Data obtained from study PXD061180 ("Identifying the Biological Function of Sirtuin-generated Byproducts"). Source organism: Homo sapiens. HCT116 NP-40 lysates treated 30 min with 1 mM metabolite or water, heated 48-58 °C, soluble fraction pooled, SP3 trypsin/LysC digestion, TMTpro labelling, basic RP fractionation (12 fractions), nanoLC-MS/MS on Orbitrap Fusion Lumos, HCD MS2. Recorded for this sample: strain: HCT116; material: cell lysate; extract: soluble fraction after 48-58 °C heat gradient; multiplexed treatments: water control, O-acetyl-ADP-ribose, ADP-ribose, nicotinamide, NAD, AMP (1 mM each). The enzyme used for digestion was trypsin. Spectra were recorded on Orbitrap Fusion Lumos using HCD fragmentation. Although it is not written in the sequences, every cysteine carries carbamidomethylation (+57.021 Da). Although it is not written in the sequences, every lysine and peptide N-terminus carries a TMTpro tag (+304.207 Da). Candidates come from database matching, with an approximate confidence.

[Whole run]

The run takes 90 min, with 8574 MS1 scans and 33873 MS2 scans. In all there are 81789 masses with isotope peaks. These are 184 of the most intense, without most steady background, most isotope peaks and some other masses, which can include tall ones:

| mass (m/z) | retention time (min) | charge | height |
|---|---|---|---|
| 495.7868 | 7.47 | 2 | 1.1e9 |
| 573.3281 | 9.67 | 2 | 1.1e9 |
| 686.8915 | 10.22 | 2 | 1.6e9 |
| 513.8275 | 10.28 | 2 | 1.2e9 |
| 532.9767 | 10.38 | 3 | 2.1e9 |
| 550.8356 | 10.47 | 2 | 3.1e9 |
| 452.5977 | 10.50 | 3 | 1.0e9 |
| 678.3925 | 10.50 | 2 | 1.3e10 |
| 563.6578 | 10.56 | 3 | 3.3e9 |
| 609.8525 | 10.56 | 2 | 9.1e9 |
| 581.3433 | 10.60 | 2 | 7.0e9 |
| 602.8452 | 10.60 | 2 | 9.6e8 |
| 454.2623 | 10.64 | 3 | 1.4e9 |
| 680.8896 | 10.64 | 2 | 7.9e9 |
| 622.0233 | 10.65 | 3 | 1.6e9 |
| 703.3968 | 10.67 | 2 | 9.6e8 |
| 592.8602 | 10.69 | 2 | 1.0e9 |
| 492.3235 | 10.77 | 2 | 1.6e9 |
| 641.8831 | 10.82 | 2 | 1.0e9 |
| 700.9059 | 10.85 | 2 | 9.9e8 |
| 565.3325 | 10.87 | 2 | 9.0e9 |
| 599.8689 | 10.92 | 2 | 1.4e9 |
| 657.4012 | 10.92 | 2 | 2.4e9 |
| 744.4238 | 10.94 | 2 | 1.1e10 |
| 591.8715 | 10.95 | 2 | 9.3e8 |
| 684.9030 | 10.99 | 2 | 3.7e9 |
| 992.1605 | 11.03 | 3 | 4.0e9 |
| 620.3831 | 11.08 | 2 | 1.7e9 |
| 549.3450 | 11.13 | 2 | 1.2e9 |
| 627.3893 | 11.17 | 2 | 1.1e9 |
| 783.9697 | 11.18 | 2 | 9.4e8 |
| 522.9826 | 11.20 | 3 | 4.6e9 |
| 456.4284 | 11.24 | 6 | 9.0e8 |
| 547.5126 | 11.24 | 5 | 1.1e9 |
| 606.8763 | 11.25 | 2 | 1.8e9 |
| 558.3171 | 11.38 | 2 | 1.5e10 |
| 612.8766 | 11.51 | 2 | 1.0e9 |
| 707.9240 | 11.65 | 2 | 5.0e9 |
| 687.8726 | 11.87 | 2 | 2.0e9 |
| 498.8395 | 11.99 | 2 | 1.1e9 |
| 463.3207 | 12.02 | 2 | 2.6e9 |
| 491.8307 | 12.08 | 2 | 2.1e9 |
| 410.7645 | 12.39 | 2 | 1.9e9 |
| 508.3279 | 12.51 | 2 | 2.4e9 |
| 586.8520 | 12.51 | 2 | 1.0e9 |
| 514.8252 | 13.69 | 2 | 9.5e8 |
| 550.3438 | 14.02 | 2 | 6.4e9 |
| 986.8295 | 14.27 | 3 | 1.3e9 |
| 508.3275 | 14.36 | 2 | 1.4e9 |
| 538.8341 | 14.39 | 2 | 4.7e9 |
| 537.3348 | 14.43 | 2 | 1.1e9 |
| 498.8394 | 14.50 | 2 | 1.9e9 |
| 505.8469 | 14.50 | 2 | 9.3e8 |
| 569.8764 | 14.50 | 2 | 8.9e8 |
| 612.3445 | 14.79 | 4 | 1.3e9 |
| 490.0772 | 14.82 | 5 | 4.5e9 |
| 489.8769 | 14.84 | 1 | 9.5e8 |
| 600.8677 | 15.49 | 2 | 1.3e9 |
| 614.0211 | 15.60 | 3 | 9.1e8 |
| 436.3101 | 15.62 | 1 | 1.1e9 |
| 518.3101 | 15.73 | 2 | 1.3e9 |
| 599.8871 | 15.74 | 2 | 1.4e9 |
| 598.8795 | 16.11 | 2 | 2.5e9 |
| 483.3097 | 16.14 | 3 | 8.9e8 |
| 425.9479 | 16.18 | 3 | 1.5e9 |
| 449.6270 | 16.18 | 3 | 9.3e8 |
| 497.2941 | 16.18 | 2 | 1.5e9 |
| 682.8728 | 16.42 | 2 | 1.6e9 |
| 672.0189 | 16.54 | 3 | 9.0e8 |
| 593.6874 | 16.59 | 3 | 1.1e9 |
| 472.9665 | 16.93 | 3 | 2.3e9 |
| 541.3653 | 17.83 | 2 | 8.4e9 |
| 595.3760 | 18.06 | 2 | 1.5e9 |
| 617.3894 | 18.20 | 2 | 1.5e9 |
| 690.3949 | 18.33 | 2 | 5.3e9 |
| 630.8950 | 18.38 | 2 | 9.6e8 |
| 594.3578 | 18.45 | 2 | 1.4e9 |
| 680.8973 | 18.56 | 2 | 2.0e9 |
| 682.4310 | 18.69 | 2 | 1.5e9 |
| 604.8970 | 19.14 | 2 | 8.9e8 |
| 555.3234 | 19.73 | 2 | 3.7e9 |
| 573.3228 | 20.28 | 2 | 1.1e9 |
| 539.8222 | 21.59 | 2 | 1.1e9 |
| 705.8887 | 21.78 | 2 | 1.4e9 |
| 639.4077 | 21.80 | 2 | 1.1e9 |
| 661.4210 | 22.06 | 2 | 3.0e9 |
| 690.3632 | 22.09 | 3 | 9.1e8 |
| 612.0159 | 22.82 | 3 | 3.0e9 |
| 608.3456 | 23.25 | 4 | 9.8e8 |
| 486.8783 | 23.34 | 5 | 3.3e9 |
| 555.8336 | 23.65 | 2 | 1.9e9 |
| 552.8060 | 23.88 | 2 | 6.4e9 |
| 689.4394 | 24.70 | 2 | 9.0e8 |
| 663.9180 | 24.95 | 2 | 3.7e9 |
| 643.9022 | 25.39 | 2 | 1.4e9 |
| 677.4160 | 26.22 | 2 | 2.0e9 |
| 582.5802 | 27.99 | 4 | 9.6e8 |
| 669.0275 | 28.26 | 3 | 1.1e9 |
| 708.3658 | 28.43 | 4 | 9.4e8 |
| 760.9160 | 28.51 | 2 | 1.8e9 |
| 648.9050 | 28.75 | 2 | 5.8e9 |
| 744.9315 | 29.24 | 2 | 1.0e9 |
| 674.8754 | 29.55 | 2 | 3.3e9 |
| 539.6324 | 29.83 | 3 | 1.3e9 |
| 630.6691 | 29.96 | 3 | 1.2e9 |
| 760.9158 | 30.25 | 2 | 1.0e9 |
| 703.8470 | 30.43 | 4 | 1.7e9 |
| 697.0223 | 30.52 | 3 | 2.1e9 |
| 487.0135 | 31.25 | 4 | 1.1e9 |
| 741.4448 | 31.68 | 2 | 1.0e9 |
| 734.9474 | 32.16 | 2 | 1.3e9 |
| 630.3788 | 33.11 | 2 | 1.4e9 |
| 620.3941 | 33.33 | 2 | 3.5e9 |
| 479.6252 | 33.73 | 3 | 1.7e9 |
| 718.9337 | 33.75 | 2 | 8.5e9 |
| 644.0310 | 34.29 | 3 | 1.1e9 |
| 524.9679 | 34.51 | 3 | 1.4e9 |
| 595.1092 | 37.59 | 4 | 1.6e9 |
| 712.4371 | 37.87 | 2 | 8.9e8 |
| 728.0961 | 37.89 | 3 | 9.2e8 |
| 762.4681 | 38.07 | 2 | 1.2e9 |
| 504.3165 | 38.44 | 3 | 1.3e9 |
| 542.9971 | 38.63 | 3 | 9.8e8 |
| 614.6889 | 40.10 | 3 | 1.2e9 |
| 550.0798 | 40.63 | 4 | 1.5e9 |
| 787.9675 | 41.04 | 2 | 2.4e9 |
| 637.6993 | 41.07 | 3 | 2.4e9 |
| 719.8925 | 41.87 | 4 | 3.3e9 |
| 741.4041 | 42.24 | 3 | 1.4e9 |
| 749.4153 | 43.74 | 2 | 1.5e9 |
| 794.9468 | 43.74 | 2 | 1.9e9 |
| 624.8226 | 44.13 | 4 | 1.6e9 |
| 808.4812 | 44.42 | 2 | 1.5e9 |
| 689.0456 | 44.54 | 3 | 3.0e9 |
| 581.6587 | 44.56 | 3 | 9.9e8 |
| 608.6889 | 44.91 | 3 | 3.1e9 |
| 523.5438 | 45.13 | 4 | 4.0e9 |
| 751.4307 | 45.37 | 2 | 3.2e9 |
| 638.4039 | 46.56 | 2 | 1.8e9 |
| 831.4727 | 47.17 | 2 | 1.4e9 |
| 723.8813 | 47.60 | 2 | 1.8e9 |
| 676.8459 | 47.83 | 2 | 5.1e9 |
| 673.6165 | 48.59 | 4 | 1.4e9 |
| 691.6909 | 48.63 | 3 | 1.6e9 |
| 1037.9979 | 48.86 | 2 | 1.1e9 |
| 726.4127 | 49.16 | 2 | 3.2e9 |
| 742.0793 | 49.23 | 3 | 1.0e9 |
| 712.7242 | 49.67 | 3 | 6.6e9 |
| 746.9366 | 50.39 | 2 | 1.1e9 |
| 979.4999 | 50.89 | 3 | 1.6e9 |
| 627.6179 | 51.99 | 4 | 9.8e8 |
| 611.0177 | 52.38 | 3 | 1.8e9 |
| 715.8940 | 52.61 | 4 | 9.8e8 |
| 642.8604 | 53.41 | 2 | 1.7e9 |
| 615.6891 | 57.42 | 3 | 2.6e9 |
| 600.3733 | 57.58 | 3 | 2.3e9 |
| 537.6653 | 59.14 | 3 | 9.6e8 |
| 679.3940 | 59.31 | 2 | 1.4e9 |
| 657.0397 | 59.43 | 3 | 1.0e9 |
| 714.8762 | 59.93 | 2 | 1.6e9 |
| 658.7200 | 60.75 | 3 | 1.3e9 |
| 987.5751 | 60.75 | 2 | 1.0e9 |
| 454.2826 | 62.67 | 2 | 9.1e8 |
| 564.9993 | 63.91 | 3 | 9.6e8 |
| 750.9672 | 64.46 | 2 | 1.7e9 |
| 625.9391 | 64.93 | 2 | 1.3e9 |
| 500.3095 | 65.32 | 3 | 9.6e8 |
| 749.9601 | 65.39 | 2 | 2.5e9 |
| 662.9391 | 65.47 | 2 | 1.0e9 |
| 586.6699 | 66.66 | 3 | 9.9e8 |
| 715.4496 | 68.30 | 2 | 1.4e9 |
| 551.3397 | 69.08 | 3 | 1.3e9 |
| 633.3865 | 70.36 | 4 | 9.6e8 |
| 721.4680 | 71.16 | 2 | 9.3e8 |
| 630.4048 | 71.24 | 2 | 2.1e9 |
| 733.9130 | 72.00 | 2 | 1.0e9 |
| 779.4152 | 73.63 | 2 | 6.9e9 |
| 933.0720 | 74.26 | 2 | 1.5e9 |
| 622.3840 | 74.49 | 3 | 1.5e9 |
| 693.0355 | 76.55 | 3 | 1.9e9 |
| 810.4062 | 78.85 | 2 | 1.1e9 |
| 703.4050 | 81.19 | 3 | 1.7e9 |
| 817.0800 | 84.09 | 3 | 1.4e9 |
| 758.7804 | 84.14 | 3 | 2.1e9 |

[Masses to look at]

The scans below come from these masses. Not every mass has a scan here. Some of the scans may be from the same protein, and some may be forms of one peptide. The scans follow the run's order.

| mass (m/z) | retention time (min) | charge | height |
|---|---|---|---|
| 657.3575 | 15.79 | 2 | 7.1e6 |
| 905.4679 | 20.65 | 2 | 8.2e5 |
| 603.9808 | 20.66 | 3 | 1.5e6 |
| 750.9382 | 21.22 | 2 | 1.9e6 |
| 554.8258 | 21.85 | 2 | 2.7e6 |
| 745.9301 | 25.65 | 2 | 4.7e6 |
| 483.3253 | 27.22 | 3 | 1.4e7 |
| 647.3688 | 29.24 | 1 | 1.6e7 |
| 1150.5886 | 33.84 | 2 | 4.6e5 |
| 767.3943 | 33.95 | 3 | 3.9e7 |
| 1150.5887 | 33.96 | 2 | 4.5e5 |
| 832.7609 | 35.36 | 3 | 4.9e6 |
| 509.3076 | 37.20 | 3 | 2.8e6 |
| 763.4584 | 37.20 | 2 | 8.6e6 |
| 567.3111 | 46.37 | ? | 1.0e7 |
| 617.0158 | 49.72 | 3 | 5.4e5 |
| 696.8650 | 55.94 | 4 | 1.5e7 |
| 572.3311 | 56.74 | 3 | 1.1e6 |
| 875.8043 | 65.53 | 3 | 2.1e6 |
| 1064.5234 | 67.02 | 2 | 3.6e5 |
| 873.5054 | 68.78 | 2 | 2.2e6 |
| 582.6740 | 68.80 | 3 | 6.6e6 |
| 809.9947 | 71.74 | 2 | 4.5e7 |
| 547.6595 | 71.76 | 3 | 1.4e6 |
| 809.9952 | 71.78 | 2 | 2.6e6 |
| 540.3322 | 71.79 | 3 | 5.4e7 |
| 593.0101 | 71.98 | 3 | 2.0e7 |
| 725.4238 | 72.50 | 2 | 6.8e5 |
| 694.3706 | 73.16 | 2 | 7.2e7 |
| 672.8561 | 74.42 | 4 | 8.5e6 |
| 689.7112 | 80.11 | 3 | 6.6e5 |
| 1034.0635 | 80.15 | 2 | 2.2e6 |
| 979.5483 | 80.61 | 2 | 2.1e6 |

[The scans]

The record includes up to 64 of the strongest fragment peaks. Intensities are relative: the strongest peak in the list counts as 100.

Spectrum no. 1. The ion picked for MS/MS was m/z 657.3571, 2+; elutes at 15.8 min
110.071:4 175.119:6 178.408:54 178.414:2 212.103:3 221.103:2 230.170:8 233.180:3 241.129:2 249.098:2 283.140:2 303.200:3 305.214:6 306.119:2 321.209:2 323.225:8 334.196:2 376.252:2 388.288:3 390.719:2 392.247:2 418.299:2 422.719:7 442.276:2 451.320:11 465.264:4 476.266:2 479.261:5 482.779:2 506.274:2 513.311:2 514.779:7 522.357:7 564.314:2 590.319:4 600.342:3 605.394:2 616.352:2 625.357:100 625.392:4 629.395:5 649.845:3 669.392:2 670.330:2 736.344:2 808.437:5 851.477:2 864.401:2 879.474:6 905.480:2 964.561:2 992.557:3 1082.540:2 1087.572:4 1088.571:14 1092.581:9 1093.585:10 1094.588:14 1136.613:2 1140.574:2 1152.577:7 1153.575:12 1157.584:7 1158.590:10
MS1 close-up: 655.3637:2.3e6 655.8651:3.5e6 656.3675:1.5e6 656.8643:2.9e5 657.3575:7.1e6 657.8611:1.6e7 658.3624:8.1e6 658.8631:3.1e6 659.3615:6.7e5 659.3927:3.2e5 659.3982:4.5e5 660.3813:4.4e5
Fragment assignments: y1 (175.12); y4 (506.27); b1 (392.25); b5 (808.44); b6 (879.47); b7 (992.56); y4-CH4SO (442.28); a6 (851.48); a7 (964.56); parent-CH4SO^2 (625.36); intact tag (305.21)
Proposed sequence: SLSSEALM(+15.99)R (prob. 65%)
From: Diablo IAP-binding mitochondrial protein (DIABLO, Q9NR28), if the peptide is right

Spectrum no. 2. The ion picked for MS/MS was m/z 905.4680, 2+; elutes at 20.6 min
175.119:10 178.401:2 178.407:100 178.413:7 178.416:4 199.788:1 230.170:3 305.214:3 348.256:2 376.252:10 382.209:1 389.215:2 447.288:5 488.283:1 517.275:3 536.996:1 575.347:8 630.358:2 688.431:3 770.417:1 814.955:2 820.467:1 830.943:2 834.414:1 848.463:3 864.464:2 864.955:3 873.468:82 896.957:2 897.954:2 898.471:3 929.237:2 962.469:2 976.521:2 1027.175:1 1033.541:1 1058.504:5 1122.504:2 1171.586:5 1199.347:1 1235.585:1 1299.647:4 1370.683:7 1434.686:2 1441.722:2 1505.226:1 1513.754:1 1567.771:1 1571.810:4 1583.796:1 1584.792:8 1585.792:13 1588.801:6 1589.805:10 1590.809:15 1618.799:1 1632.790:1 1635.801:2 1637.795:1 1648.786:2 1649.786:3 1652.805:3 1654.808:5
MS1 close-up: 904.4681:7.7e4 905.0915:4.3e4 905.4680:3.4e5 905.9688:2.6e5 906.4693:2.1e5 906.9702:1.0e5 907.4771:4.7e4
Fragment assignments: y1 (175.12); y3 (389.22); y4 (488.28); y6 (630.36); y8 (834.41); y10 (962.47); y11 (1122.50); y12 (1235.59); y14 (1434.69); b1 (376.25); b2 (447.29); b3 (575.35); b4 (688.43); b5 (848.46); b7 (976.52); b8 (1033.54); b14 (1635.80); y8-CH4SO (770.42); y10-CH4SO (898.47); y11-CH4SO (1058.50); y12-CH4SO (1171.59); y13-CH4SO (1299.65); y14-CH4SO (1370.68); b14-CH4SO (1571.81); b14-NH3 (1618.80); a1 (348.26); a5 (820.47); parent-CH4SO^2 (873.47); parent-NH3^2 (896.96); intact tag (305.21)
Proposed sequence: AAQLCGAGM(+15.99)AAVVDR (prob. 99%)
From: Hexokinase-2 (HK2, P52789)

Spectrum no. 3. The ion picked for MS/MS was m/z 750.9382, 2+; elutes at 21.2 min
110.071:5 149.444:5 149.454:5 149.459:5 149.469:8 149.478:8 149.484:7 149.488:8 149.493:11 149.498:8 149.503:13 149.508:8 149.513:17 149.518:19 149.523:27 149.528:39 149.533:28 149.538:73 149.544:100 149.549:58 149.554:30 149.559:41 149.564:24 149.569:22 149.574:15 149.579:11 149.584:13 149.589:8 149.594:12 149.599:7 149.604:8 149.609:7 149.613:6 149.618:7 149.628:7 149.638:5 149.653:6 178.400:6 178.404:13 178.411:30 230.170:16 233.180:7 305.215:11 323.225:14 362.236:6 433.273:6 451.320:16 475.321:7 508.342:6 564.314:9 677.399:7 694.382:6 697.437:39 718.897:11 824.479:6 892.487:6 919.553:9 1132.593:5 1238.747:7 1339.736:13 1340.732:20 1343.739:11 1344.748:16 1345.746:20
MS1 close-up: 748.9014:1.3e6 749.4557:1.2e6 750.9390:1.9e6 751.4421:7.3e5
Fragment assignments: y1 (451.32); y2 (508.34); y5 (824.48); b1 (362.24); b2 (433.27); b3 (564.31); b4 (677.40); b6 (892.49); y6-H2O (919.55); intact tag (305.22)
Proposed sequence: GAMLTNTGK (prob. 90%)
From: E3 ubiquitin-protein ligase RBBP6 (RBBP6, Q7Z6E9)

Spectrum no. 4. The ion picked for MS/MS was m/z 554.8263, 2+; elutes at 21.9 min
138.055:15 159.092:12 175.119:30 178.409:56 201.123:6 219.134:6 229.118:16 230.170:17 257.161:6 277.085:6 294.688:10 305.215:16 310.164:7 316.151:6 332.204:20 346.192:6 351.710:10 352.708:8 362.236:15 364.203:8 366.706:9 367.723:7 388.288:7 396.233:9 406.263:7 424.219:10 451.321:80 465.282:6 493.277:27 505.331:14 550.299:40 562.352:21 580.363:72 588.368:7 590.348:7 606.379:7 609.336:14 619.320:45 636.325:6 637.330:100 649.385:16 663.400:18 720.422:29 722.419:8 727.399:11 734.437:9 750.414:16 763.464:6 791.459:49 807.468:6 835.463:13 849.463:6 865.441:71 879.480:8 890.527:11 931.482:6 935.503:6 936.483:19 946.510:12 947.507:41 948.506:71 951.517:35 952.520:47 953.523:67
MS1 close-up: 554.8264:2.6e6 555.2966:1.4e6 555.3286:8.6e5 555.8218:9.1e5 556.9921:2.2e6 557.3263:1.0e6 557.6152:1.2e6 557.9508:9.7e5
Fragment assignments: y1 (175.12); b4 (649.39); b5 (835.46); y2-NH3 (257.16); a5 (807.47); imm. W (159.09); intact tag (305.22)
Proposed sequence: SVGTWVR (prob. 90%)
From: KN motif and ankyrin repeat domain-containing protein 2 (KANK2, Q63ZY3)

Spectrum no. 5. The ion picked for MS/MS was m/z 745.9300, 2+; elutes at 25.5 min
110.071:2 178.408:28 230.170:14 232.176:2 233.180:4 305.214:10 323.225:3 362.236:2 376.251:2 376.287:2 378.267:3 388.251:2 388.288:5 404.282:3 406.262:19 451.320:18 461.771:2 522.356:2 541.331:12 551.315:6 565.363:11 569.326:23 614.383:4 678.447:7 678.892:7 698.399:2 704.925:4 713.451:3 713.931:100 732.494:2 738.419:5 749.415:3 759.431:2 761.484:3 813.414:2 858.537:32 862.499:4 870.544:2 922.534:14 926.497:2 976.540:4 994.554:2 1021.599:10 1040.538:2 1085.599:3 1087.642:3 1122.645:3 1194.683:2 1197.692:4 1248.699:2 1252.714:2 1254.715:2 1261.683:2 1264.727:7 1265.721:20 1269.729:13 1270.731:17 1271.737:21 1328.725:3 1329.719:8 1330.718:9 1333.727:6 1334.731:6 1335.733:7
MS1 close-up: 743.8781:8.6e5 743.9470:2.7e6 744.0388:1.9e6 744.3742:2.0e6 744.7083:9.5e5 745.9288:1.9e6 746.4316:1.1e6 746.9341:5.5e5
Fragment assignments: y1 (451.32); y2 (565.36); y3 (678.45); y5 (922.53); y5^2 (461.77); y6 (1085.60); b1 (406.26); b2 (569.33); b4 (813.41); b5 (926.50); b6 (1040.54); y4-CH4SO (761.48); y5-CH4SO (858.54); y6-CH4SO (1021.60); b2-H2O (551.32); b4-CH4SO (749.42); b5-CH4SO (862.50); b6-CH4SO (976.54); a1 (378.27); a2 (541.33); parent-CH4SO^2 (713.93); intact tag (305.21)
Proposed sequence: TYPM(+15.99)LNK (prob. 98%)
From: Inositol-3-phosphate synthase 1 (ISYNA1, Q9NPH2)

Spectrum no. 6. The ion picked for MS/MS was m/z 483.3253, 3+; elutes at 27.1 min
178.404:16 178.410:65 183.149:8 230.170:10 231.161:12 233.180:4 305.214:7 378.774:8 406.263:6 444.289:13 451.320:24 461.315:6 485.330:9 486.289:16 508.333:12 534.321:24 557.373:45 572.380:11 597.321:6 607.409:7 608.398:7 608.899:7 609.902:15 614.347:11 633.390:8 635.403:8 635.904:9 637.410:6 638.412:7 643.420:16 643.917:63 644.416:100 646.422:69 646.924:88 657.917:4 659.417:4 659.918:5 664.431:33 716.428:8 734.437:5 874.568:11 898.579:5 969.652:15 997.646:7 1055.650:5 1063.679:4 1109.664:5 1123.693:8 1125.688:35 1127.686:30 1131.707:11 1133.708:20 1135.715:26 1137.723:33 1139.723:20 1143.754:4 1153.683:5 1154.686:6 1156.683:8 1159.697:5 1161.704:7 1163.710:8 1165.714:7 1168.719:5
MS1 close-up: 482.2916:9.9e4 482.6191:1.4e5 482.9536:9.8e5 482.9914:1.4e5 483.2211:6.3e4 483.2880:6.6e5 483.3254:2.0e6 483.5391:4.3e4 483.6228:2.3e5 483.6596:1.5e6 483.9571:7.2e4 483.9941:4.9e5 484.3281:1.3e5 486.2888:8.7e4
Fragment assignments: y1 (451.32); y3 (607.41); y4 (664.43); y6 (874.57); b1 (461.32); b1^2 (231.16); b6 (898.58); b7 (997.65); y4-H2O (646.42); b2-NH3 (557.37); a7 (969.65); intact tag (305.21)
Proposed sequence: RIPIGGVK (prob. 90%)
From: E3 ubiquitin-protein ligase RBBP6 (RBBP6, Q7Z6E9)

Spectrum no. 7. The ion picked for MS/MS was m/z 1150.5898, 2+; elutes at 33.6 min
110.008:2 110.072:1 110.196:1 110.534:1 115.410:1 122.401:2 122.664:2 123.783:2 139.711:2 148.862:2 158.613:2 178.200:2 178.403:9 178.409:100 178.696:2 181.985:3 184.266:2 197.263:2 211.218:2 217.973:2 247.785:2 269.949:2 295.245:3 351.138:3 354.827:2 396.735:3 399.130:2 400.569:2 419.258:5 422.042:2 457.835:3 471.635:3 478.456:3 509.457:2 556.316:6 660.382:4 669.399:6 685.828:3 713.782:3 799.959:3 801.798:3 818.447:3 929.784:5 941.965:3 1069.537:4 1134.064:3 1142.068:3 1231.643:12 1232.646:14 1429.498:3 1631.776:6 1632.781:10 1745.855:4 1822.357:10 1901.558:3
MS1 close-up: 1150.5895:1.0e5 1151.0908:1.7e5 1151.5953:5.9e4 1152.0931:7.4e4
Fragment assignments: y5 (660.38); y7 (818.45); y11 (1231.64); y15 (1631.78); b1 (419.26); b2 (556.32); b3 (669.40); b7 (1069.54); parent-NH3^2 (1142.07); imm. H (110.07); y11 M+1 (1232.65); y15 M+1 (1632.78)
Proposed sequence: NHLGNNDGENLSAPLQFR (prob. 90%)
From: Inositol-3-phosphate synthase 1 (ISYNA1, Q9NPH2)

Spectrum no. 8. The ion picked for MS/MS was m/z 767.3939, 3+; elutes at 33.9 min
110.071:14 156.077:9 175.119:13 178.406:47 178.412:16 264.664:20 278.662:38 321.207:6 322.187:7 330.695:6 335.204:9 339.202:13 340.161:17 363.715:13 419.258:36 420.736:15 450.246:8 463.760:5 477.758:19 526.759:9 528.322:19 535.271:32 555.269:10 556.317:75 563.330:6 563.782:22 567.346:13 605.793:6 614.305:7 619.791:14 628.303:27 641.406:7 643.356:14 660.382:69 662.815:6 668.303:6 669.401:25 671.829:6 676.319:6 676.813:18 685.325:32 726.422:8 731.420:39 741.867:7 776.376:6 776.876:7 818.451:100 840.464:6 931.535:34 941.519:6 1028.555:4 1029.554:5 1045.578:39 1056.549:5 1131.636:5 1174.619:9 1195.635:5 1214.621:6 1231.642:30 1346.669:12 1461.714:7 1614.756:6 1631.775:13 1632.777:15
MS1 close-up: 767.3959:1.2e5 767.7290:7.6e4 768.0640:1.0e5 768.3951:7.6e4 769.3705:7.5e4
Same neutral mass as scan 7, at another charge and at about the same time. Recurring here: scan 7's b1, b2, b3, y5, y7, y11 and y15.
Fragment assignments: y1 (175.12); y2 (322.19); y3 (450.25); y4 (563.33); y5 (660.38); y5^2 (330.70); y6 (731.42); y7 (818.45); y8 (931.54); y9 (1045.58); y10 (1174.62); y11 (1231.64); y12 (1346.67); y15 (1631.78); b1 (419.26); b2 (556.32); b2^2 (278.66); b3 (669.40); b3^2 (335.20); b4 (726.42); b4^2 (363.72); b5 (840.46); b5^2 (420.74); b6^2 (477.76); b7^2 (535.27); b8^2 (563.78); b9^2 (628.30); b10^2 (685.33); b11^2 (741.87); y5-NH3 (643.36); y9-NH3 (1028.56); y11-NH3 (1214.62); y15-NH3 (1614.76); b7-NH3^2 (526.76); b8-NH3^2 (555.27); b9-NH3^2 (619.79); b10-H2O^2 (676.32); b10-NH3^2 (676.81); b12-H2O^2 (776.38); b12-NH3^2 (776.88); a2 (528.32); a3 (641.41); int PLQ (339.20); imm. H (110.07); y9-NH3 M+1 (1029.55); y15 M+1 (1632.78)
Proposed sequence: NHLGNNDGENLSAPLQFR (prob. 99%)
From: Inositol-3-phosphate synthase 1 (ISYNA1, Q9NPH2)

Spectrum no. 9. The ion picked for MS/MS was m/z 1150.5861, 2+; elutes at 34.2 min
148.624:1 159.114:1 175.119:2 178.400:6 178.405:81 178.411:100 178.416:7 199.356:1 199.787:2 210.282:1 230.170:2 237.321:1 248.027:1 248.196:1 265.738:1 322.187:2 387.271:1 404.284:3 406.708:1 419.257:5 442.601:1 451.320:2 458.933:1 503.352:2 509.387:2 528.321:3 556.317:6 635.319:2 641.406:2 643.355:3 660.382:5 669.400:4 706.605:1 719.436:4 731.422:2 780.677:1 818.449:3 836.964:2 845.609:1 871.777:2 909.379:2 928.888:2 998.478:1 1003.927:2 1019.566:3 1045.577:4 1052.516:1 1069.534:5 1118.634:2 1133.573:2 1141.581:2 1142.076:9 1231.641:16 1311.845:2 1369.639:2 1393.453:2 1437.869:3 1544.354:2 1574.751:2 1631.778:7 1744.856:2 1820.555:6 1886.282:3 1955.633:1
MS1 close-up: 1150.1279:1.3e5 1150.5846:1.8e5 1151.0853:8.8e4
Same neutral mass as scan 8, in a different charge state and at about the same time. The peaks in common include that scan's y1, y2, y5, y6, y7, y9, y11 and y15.
Fragment assignments: y1 (175.12); y2 (322.19); y5 (660.38); y6 (731.42); y7 (818.45); y9 (1045.58); y11 (1231.64); y14 (1574.75); y15 (1631.78); y16 (1744.86); b1 (419.26); b2 (556.32); b3 (669.40); b7 (1069.53); b10 (1369.64); y5-NH3 (643.36); b7-NH3 (1052.52); a2 (528.32); a3 (641.41); parent-H2O^2 (1141.58); parent-NH3^2 (1142.08)
Proposed sequence: NHLGNNDGENLSAPLQFR (prob. 99%)
From: Inositol-3-phosphate synthase 1 (ISYNA1, Q9NPH2)

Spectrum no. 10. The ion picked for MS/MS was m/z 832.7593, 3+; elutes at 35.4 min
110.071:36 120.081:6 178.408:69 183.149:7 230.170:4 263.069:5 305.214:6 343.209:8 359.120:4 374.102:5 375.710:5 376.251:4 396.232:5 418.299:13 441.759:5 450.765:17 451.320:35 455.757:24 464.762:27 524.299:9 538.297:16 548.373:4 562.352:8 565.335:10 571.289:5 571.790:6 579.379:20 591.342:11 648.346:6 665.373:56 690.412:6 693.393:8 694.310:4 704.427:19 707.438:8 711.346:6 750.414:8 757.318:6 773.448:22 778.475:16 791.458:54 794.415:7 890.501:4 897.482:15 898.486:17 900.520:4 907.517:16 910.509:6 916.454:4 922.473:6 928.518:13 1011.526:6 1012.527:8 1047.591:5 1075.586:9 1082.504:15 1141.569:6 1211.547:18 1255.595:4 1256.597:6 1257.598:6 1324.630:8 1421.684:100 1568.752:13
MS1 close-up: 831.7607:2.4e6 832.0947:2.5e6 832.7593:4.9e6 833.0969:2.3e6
Fragment assignments: y3 (343.21); y6 (665.37); y7 (794.42); y8 (922.47); y9 (1082.50); y10 (1211.55); y11 (1324.63); y12 (1421.68); y12^2 (711.35); y13 (1568.75); b1 (376.25); b3 (591.34); b4 (704.43); b5 (791.46); b6 (928.52); b6^2 (464.76); b7 (1075.59); b7^2 (538.30); b13^2 (916.45); y6-NH3 (648.35); b5-H2O (773.45); b6-H2O (910.51); b6-H2O^2 (455.76); a6 (900.52); a7 (1047.59); int PIECQE (757.32); imm. H (110.07); imm. F (120.08); intact tag (305.21)
Proposed sequence: ANTLSHFPIECQEPPQPAR (prob. 99%)
From: TBC1 domain family member 1 (TBC1D1, Q86TI0)

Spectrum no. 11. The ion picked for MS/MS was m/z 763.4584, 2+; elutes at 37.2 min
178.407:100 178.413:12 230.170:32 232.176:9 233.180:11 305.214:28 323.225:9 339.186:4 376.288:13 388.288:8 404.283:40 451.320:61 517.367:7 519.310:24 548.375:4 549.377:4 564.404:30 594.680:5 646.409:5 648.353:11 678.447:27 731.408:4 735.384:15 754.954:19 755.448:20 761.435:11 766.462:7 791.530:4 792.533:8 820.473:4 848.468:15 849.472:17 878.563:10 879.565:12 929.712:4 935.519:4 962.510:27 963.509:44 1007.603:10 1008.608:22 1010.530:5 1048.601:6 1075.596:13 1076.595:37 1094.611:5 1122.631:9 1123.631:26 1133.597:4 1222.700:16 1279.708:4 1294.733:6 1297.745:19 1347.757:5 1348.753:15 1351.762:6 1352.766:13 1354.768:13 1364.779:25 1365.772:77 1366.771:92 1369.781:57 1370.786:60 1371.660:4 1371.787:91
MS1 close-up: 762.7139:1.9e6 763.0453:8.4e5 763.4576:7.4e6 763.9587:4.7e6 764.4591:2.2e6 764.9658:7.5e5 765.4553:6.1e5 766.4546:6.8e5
Fragment assignments: y1 (451.32); y2 (564.40); y3 (678.45); y4 (791.53); y5 (878.56); y6 (1007.60); y7 (1122.63); b1 (404.28); b2 (519.31); b3 (648.35); b4 (735.38); b5 (848.47); b6 (962.51); b7 (1075.60); a1 (376.29); a5 (820.47); intact tag (305.21)
Proposed sequence: VDESLNIK (prob. 99%)
From: AT-rich interactive domain-containing protein 4B (ARID4B, Q4LE39)

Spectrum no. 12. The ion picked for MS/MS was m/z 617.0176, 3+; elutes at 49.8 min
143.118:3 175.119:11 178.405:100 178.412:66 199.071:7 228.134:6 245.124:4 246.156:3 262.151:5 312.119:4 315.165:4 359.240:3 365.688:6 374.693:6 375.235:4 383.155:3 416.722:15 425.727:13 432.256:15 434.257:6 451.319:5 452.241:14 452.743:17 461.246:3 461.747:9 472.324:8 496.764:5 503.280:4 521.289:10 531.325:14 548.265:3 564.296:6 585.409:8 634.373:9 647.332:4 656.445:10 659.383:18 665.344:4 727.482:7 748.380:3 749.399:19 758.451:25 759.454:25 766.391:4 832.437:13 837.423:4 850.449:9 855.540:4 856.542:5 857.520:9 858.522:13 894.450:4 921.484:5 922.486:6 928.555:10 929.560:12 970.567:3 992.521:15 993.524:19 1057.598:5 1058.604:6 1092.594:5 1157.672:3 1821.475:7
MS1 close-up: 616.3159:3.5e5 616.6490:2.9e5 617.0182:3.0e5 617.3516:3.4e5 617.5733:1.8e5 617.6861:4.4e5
Fragment assignments: y1 (175.12); y2 (262.15); y3 (375.24); y4 (432.26); y5 (531.33); y6 (659.38); y7 (758.45); y8 (857.52); y9 (928.56); b1 (434.26); b2 (521.29); b3 (634.37); b4 (749.40); b5 (850.45); b6 (921.48); b7 (992.52); y2-NH3 (245.12); b2-H2O (503.28); b5-H2O (832.44); b6 M+1 (922.49); y9 M+1 (929.56)
Proposed sequence: ESLDTAAVVQVGISR (prob. 99%)
From: E3 ubiquitin-protein ligase RBBP6 (RBBP6, Q7Z6E9)

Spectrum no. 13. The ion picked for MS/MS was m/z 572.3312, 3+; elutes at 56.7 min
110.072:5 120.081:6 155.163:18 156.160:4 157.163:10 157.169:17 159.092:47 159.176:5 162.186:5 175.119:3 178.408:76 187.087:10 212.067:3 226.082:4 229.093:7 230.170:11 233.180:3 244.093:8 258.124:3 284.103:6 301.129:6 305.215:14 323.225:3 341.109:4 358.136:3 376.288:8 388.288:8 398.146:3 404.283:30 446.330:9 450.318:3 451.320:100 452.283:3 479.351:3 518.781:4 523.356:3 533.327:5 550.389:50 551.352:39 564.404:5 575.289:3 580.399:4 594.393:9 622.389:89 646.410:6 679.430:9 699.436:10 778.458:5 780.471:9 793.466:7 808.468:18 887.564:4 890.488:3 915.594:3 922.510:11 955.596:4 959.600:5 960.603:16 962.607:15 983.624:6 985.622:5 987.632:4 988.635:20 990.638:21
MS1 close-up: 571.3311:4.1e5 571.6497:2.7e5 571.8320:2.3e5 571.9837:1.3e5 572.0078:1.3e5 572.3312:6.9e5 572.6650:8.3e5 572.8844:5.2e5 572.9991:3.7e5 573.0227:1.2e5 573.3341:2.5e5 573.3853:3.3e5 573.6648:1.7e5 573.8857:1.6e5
Fragment assignments: y1 (451.32); y2 (550.39); y3 (679.43); b1 (404.28); b2 (551.35); b3 (622.39); b4 (808.47); b5 (922.51); y5-NH3 (890.49); a1 (376.29); a2 (523.36); a3 (594.39); a4 (780.47); int NE-H2O (226.08); int NN (229.09); int NE (244.09); int AW (258.12); int WN (301.13); int NNE (358.14); imm. F (120.08); imm. W (159.09); intact tag (305.22)
Proposed sequence: VFAWNNEVK (prob. 99%)
From: Alpha-aminoadipic semialdehyde dehydrogenase (ALDH7A1, P49419)

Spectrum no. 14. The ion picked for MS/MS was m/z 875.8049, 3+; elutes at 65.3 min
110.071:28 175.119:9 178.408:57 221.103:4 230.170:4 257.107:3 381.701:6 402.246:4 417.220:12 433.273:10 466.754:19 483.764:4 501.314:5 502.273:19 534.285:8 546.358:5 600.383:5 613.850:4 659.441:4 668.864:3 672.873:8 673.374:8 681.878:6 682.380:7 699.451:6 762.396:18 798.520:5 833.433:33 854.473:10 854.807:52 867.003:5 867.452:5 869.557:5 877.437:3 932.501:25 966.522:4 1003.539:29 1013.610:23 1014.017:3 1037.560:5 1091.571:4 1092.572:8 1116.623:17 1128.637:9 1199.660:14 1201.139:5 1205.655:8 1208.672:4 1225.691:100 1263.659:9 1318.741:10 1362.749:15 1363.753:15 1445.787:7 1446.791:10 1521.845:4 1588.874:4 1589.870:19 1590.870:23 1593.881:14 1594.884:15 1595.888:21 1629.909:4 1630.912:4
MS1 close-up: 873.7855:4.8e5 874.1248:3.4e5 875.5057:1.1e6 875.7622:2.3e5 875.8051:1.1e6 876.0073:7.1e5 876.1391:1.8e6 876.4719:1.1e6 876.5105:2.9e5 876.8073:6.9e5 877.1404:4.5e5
Fragment assignments: y1 (175.12); y3 (402.25); y4 (501.31); y5 (600.38); y6 (699.45); y7 (798.52); y8 (869.56); y10 (1013.61); y11 (1128.64); y12 (1225.69); y13 (1362.75); y13^2 (681.88); b2 (534.29); b4 (762.40); b5 (833.43); b6 (932.50); b7 (1003.54); b8 (1116.62); b9 (1263.66); y12-NH3 (1208.67); y13-H2O^2 (672.87); y14-CH4SO (1445.79); y16-CH4SO (1629.91); y20-H2O^2 (1037.56); b9-CH4SO (1199.66); parent-CH4SO^3 (854.47); imm. H (110.07); y13-H2O^2 M+1 (673.37); y13^2 M+1 (682.38); y13 M+1 (1363.75); y14-CH4SO M+1 (1446.79); y16-CH4SO M+1 (1630.91)
Proposed sequence: NDLDAVALM(+15.99)HPDGSAVVVVLNR (prob. 99%)
From: Lysosomal acid glucosylceramidase (GBA1, P04062)

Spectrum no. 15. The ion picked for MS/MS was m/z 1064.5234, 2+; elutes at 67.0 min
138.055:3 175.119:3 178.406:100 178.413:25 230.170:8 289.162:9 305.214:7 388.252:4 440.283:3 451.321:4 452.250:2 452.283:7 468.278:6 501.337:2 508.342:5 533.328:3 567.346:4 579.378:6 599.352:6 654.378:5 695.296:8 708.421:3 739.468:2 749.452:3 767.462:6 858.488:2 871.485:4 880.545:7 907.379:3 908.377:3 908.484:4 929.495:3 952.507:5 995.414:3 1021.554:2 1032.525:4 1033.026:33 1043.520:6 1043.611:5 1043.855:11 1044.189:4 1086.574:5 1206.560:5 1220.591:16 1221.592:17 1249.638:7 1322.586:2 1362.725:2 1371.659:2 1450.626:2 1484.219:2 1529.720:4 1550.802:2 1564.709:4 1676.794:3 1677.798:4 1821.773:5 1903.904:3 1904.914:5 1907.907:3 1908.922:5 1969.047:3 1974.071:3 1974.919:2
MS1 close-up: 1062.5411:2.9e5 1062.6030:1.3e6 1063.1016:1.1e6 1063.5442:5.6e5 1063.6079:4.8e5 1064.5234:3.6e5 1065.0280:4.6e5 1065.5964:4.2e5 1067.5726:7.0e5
Fragment assignments: y1 (175.12); y5 (695.30); y7 (907.38); y10 (1206.56); y12 (1450.63); y14 (1676.79); b1 (452.25); b6 (1021.55); b2-CH4SO (501.34); b5-CH4SO (858.49); parent-CH4SO^2 (1032.53); intact tag (305.21); y14 M+1 (1677.80)
Proposed sequence: M(+15.99)IIEDVLSPDTCVCR (prob. 90%)
From: G-patch domain and KOW motifs-containing protein (GPKOW, Q92917)

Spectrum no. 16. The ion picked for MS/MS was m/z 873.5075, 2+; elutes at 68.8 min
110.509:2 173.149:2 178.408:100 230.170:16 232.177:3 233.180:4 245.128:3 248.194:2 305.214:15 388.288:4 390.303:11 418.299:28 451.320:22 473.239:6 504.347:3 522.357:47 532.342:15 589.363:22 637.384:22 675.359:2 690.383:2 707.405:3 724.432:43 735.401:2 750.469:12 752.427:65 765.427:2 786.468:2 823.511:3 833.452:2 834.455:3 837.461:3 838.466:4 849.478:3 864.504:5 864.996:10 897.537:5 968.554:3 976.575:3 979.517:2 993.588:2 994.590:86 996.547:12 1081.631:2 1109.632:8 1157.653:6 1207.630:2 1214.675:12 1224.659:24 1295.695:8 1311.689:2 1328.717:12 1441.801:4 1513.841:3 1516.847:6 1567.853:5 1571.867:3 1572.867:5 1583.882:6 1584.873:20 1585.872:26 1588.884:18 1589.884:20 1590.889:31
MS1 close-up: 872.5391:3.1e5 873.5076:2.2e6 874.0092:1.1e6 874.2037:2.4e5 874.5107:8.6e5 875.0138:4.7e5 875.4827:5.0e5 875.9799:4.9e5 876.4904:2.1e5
Fragment assignments: y1 (451.32); y2 (522.36); y3 (637.38); y4 (750.47); y5 (897.54); y6 (994.59); y7 (1157.65); y8 (1214.68); y9 (1328.72); b1 (418.30); b2 (532.34); b3 (589.36); b4 (752.43); b5 (849.48); b6 (996.55); b7 (1109.63); b8 (1224.66); b9 (1295.70); y6-H2O (976.58); y9-NH3 (1311.69); b4-NH3 (735.40); b6-NH3 (979.52); b8-NH3 (1207.63); a1 (390.30); a2 (504.35); a4 (724.43); a6 (968.55); a7 (1081.63); parent-H2O^2 (864.50); parent-NH3^2 (865.00); int PF (245.13); int PFLD (473.24); intact tag (305.21)
Proposed sequence: LNGYPFLDAK (prob. 99%)
From: H(+)/Cl(-) exchange transporter 3 (CLCN3, P51790)

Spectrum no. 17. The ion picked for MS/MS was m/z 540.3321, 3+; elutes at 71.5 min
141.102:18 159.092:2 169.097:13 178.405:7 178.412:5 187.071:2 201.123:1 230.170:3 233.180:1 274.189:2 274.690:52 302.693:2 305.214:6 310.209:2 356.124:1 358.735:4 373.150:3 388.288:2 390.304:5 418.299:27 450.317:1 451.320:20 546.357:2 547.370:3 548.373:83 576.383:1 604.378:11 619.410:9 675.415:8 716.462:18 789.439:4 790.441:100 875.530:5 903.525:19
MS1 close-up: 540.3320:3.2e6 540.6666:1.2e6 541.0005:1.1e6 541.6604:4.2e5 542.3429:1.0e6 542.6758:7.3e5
Fragment assignments: y1 (451.32); y2 (548.37); y2^2 (274.69); y3 (619.41); y3^2 (310.21); y4 (716.46); y4^2 (358.74); b1 (418.30); b2 (604.38); b3 (675.42); b4 (790.44); b5 (903.53); a1 (390.30); a2 (576.38); a5 (875.53); int PA-CO (141.10); int PA (169.10); int AD (187.07); int WAD (373.15); imm. W (159.09); intact tag (305.21)
Proposed sequence: IWADIPAPK (prob. 99%)
From: Alpha-aminoadipic semialdehyde dehydrogenase (ALDH7A1, P49419)

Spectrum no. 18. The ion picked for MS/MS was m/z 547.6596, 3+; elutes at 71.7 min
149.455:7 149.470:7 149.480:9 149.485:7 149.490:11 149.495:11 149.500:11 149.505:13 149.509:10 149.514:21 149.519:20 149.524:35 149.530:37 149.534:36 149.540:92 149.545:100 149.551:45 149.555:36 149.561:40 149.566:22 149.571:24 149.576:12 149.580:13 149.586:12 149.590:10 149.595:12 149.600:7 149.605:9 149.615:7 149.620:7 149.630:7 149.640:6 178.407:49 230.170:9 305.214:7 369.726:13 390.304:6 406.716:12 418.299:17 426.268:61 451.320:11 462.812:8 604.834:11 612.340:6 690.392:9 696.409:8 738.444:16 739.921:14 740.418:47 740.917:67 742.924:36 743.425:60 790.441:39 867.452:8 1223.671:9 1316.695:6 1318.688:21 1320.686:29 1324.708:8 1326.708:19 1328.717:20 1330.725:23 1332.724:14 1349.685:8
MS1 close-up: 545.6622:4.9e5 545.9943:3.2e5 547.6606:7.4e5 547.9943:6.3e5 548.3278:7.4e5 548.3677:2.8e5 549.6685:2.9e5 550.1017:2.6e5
Fragment assignments: none
Proposed sequence: unassigned

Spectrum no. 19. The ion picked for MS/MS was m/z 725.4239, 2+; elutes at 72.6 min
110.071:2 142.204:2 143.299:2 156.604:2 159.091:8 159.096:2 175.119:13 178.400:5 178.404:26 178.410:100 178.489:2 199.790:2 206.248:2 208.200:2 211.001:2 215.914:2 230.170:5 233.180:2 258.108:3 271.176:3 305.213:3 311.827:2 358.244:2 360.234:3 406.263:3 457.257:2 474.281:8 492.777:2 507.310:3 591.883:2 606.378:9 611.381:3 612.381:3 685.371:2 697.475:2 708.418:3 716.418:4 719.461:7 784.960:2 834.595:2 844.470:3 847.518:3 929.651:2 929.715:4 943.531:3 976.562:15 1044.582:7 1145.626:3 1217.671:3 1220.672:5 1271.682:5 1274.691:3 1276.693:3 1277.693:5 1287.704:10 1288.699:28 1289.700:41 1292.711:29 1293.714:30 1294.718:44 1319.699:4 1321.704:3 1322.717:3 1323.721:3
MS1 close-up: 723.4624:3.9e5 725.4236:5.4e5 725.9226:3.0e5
Fragment assignments: y1 (175.12); y3 (474.28); y6 (844.47); y7 (943.53); y8 (1044.58); b1 (406.26); b2 (507.31); b3 (606.38); b4 (719.46); b5 (847.52); b6 (976.56); y2-NH3 (271.18); y3-NH3 (457.26); parent-H2O^2 (716.42); imm. W (159.09); intact tag (305.21)
Proposed sequence: TTVLQEWLR (prob. 99%)
From: KN motif and ankyrin repeat domain-containing protein 2 (KANK2, Q63ZY3)

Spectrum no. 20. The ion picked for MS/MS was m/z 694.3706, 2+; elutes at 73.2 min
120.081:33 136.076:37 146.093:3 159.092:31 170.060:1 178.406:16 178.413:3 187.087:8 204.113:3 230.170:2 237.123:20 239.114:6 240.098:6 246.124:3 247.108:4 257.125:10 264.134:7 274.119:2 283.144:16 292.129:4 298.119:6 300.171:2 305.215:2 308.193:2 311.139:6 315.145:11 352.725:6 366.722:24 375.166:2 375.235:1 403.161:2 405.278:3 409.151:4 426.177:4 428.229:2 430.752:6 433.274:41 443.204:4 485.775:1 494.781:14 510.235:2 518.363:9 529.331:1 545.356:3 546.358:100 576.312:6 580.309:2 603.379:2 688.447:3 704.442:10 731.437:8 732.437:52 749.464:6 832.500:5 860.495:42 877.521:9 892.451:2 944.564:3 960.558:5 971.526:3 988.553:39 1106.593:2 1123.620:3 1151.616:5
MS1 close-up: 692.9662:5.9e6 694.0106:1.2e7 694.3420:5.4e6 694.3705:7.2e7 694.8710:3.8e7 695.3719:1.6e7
Fragment assignments: y2 (237.12); b1 (433.27); b2 (546.36); b3 (732.44); b4 (860.50); b5 (988.55); b6 (1151.62); y4-H2O (510.24); b2-NH3 (529.33); b5-NH3 (971.53); a1 (405.28); a2 (518.36); a3 (704.44); a4 (832.50); a5 (960.56); a6 (1123.62); int QQ (257.13); int QY-CO (264.13); int YF-CO (283.14); int QY (292.13); int IW (300.17); int YF (311.14); int WQ (315.15); int IWQ (428.23); int WQQ (443.20); imm. F (120.08); imm. Y (136.08); imm. W (159.09); intact tag (305.22)
Proposed sequence: QIWQQYFA (prob. 99%)
From: ATP synthase mitochondrial F1 complex assembly factor 1 (ATPAF1, Q5TC12)

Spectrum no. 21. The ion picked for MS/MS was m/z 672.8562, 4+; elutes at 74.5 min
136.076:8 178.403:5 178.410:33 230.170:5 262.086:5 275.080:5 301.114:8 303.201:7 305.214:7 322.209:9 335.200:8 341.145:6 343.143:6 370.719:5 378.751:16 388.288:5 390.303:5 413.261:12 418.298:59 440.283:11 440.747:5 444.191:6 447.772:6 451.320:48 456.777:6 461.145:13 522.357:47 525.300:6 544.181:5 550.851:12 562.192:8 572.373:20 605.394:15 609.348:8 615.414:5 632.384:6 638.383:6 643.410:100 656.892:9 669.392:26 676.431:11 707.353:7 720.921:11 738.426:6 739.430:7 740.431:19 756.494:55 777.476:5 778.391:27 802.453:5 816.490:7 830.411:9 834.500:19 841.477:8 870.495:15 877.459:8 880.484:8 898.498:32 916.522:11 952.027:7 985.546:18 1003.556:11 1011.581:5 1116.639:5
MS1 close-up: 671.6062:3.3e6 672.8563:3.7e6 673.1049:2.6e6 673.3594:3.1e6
Fragment assignments: y1 (451.32); y2 (522.36); y3 (669.39); y3^2 (335.20); y4 (740.43); y4^2 (370.72); y5 (841.48); y6 (898.50); y7 (1011.58); b1 (418.30); b3 (572.37); b4 (643.41); b5 (756.49); b6 (916.52); b7 (1003.56); b8 (1116.64); y3-CH4SO (605.39); y3-CH4SO^2 (303.20); y4-CH4SO (676.43); y5-CH4SO (777.48); y6-CH4SO (834.50); y6-H2O (880.48); y6-H2O^2 (440.75); b7-H2O (985.55); a1 (390.30); a4 (615.41); int TC (262.09); int CGG (275.08); int GGAD (301.11); intact tag (305.21)
Proposed sequence: LPGAICSLTCGGADIGTAM(+15.99)AK (prob. 99%)
From: Alpha-aminoadipic semialdehyde dehydrogenase (ALDH7A1, P49419)

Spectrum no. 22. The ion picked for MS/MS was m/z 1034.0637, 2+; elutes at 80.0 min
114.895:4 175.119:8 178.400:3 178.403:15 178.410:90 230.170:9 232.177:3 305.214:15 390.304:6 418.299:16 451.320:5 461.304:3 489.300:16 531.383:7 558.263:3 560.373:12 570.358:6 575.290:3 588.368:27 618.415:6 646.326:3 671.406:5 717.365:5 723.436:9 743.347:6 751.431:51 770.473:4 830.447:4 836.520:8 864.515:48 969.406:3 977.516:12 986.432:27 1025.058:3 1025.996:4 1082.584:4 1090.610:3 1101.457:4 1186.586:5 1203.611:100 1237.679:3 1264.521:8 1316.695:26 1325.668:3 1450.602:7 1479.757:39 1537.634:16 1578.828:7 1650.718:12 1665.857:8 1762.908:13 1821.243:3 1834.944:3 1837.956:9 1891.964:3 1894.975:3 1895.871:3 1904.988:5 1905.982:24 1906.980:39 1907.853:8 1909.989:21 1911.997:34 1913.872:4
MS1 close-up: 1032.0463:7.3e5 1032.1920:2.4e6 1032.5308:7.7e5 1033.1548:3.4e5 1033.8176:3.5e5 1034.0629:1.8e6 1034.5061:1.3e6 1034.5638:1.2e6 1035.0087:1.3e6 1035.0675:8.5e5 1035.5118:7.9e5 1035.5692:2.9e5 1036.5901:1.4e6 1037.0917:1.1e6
Fragment assignments: y1 (175.12); y5 (575.29); y6 (646.33); y7 (717.37); y8 (830.45); y9 (977.52); y11 (1203.61); y12 (1316.70); y13 (1479.76); y14 (1578.83); y15 (1665.86); b2 (489.30); b3 (588.37); b4 (751.43); b5 (864.52); b7 (1090.61); b8 (1237.68); y5-NH3 (558.26); y11-NH3 (1186.59); b3-H2O (570.36); a2 (461.30); a3 (560.37); a4 (723.44); a5 (836.52); parent-H2O^2 (1025.06); intact tag (305.21)
Proposed sequence: PSVYIPEFIAANQSAR (prob. 99%)
From: Inositol-3-phosphate synthase 1 (ISYNA1, Q9NPH2)

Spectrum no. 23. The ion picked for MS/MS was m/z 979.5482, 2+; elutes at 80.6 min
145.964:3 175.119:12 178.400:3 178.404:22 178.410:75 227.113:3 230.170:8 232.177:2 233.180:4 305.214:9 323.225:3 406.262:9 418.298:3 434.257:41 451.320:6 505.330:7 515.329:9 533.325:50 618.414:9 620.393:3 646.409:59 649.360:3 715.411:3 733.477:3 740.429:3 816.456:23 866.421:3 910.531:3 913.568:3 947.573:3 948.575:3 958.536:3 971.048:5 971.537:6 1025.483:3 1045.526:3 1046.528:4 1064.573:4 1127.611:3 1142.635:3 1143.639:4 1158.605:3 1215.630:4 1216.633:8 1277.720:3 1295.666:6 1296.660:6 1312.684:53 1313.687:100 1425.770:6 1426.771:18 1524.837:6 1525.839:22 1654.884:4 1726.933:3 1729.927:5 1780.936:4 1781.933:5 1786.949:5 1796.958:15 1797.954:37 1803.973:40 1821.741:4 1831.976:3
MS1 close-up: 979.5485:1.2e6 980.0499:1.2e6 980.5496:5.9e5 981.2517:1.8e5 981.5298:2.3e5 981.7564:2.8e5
Fragment assignments: y1 (175.12); y4 (515.33); y6 (715.41); y7 (816.46); y9 (1045.53); y10 (1158.61); y11 (1215.63); y12 (1312.68); y13 (1425.77); y14 (1524.84); b1 (434.26); b2 (533.33); b3 (646.41); b6 (913.57); b8 (1142.64); y12-NH3 (1295.67); a1 (406.26); a2 (505.33); a3 (618.41); intact tag (305.21); y12-NH3 M+1 (1296.66)
Proposed sequence: EVIPGLNDTAENLLR (prob. 99%)
From: Inositol-3-phosphate synthase 1 (ISYNA1, Q9NPH2)

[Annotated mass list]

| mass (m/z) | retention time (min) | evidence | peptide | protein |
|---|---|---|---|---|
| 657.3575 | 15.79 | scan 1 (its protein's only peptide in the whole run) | SLSSEALM(+15.99)R (uncertain) | DIABLO, if the peptide is right (rests on one peptide) |
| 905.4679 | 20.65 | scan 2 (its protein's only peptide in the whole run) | AAQLCGAGM(+15.99)AAVVDR | HK2 (rests on one peptide) |
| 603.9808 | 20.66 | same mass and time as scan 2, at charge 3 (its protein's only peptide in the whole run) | AAQLCGAGM(+15.99)AAVVDR | HK2 (rests on one peptide) |
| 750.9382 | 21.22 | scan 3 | GAMLTNTGK | RBBP6 |
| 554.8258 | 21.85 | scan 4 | SVGTWVR | KANK2 |
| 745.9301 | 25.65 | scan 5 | TYPM(+15.99)LNK | ISYNA1 |
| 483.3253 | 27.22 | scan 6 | RIPIGGVK | RBBP6 |
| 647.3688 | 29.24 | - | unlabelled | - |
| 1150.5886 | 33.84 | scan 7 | NHLGNNDGENLSAPLQFR | ISYNA1 |
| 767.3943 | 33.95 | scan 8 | NHLGNNDGENLSAPLQFR | ISYNA1 |
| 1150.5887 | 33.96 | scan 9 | NHLGNNDGENLSAPLQFR | ISYNA1 |
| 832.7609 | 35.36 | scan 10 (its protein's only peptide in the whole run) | ANTLSHFPIECQEPPQPAR | TBC1D1 (rests on one peptide) |
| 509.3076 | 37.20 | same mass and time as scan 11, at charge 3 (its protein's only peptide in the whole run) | VDESLNIK | ARID4B (rests on one peptide) |
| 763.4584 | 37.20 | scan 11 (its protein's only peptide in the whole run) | VDESLNIK | ARID4B (rests on one peptide) |
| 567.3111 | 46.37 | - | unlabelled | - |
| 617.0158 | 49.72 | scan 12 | ESLDTAAVVQVGISR | RBBP6 |
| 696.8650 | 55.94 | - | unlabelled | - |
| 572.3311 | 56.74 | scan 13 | VFAWNNEVK | ALDH7A1 |
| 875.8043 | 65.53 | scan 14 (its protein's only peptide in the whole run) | NDLDAVALM(+15.99)HPDGSAVVVVLNR | GBA1 (rests on one peptide) |
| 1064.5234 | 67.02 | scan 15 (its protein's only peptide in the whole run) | M(+15.99)IIEDVLSPDTCVCR | GPKOW (rests on one peptide) |
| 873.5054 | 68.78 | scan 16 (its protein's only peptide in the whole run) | LNGYPFLDAK | CLCN3 (rests on one peptide) |
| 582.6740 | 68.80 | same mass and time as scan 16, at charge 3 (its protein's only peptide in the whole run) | LNGYPFLDAK | CLCN3 (rests on one peptide) |
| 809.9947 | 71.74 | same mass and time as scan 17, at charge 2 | IWADIPAPK | ALDH7A1 |
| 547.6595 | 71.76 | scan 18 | unlabelled | - |
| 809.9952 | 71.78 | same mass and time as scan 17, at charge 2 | IWADIPAPK | ALDH7A1 |
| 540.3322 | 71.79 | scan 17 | IWADIPAPK | ALDH7A1 |
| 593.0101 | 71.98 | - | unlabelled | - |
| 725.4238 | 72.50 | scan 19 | TTVLQEWLR | KANK2 |
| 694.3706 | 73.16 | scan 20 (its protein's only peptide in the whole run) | QIWQQYFA | ATPAF1 (rests on one peptide) |
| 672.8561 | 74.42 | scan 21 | LPGAICSLTCGGADIGTAM(+15.99)AK | ALDH7A1 |
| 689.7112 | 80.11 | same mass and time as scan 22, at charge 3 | PSVYIPEFIAANQSAR | ISYNA1 |
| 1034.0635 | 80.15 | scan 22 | PSVYIPEFIAANQSAR | ISYNA1 |
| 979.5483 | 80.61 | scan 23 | EVIPGLNDTAENLLR | ISYNA1 |

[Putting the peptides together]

- Scans 3, 6 and 12: 3 peptides of E3 ubiquitin-protein ligase RBBP6 (RBBP6, Q7Z6E9). These scans cover residues 74-81, 209-217 and 1675-1689 of its 1792 residues.
- Scans 4 and 19: 2 peptides of KN motif and ankyrin repeat domain-containing protein 2 (KANK2, Q63ZY3). These scans cover residues 266-272 and 621-629 of its 851 residues.
- Scans 5, 7, 8, 9, 22 and 23: 4 peptides of Inositol-3-phosphate synthase 1 (ISYNA1, Q9NPH2). These scans cover residues 176-191, 236-250, 333-350 and 524-530 of its 558 residues.
- Scans 13, 17 and 21: 3 peptides of Alpha-aminoadipic semialdehyde dehydrogenase (ALDH7A1, P49419). These scans cover residues 101-109, 243-263 and 444-452 of its 539 residues.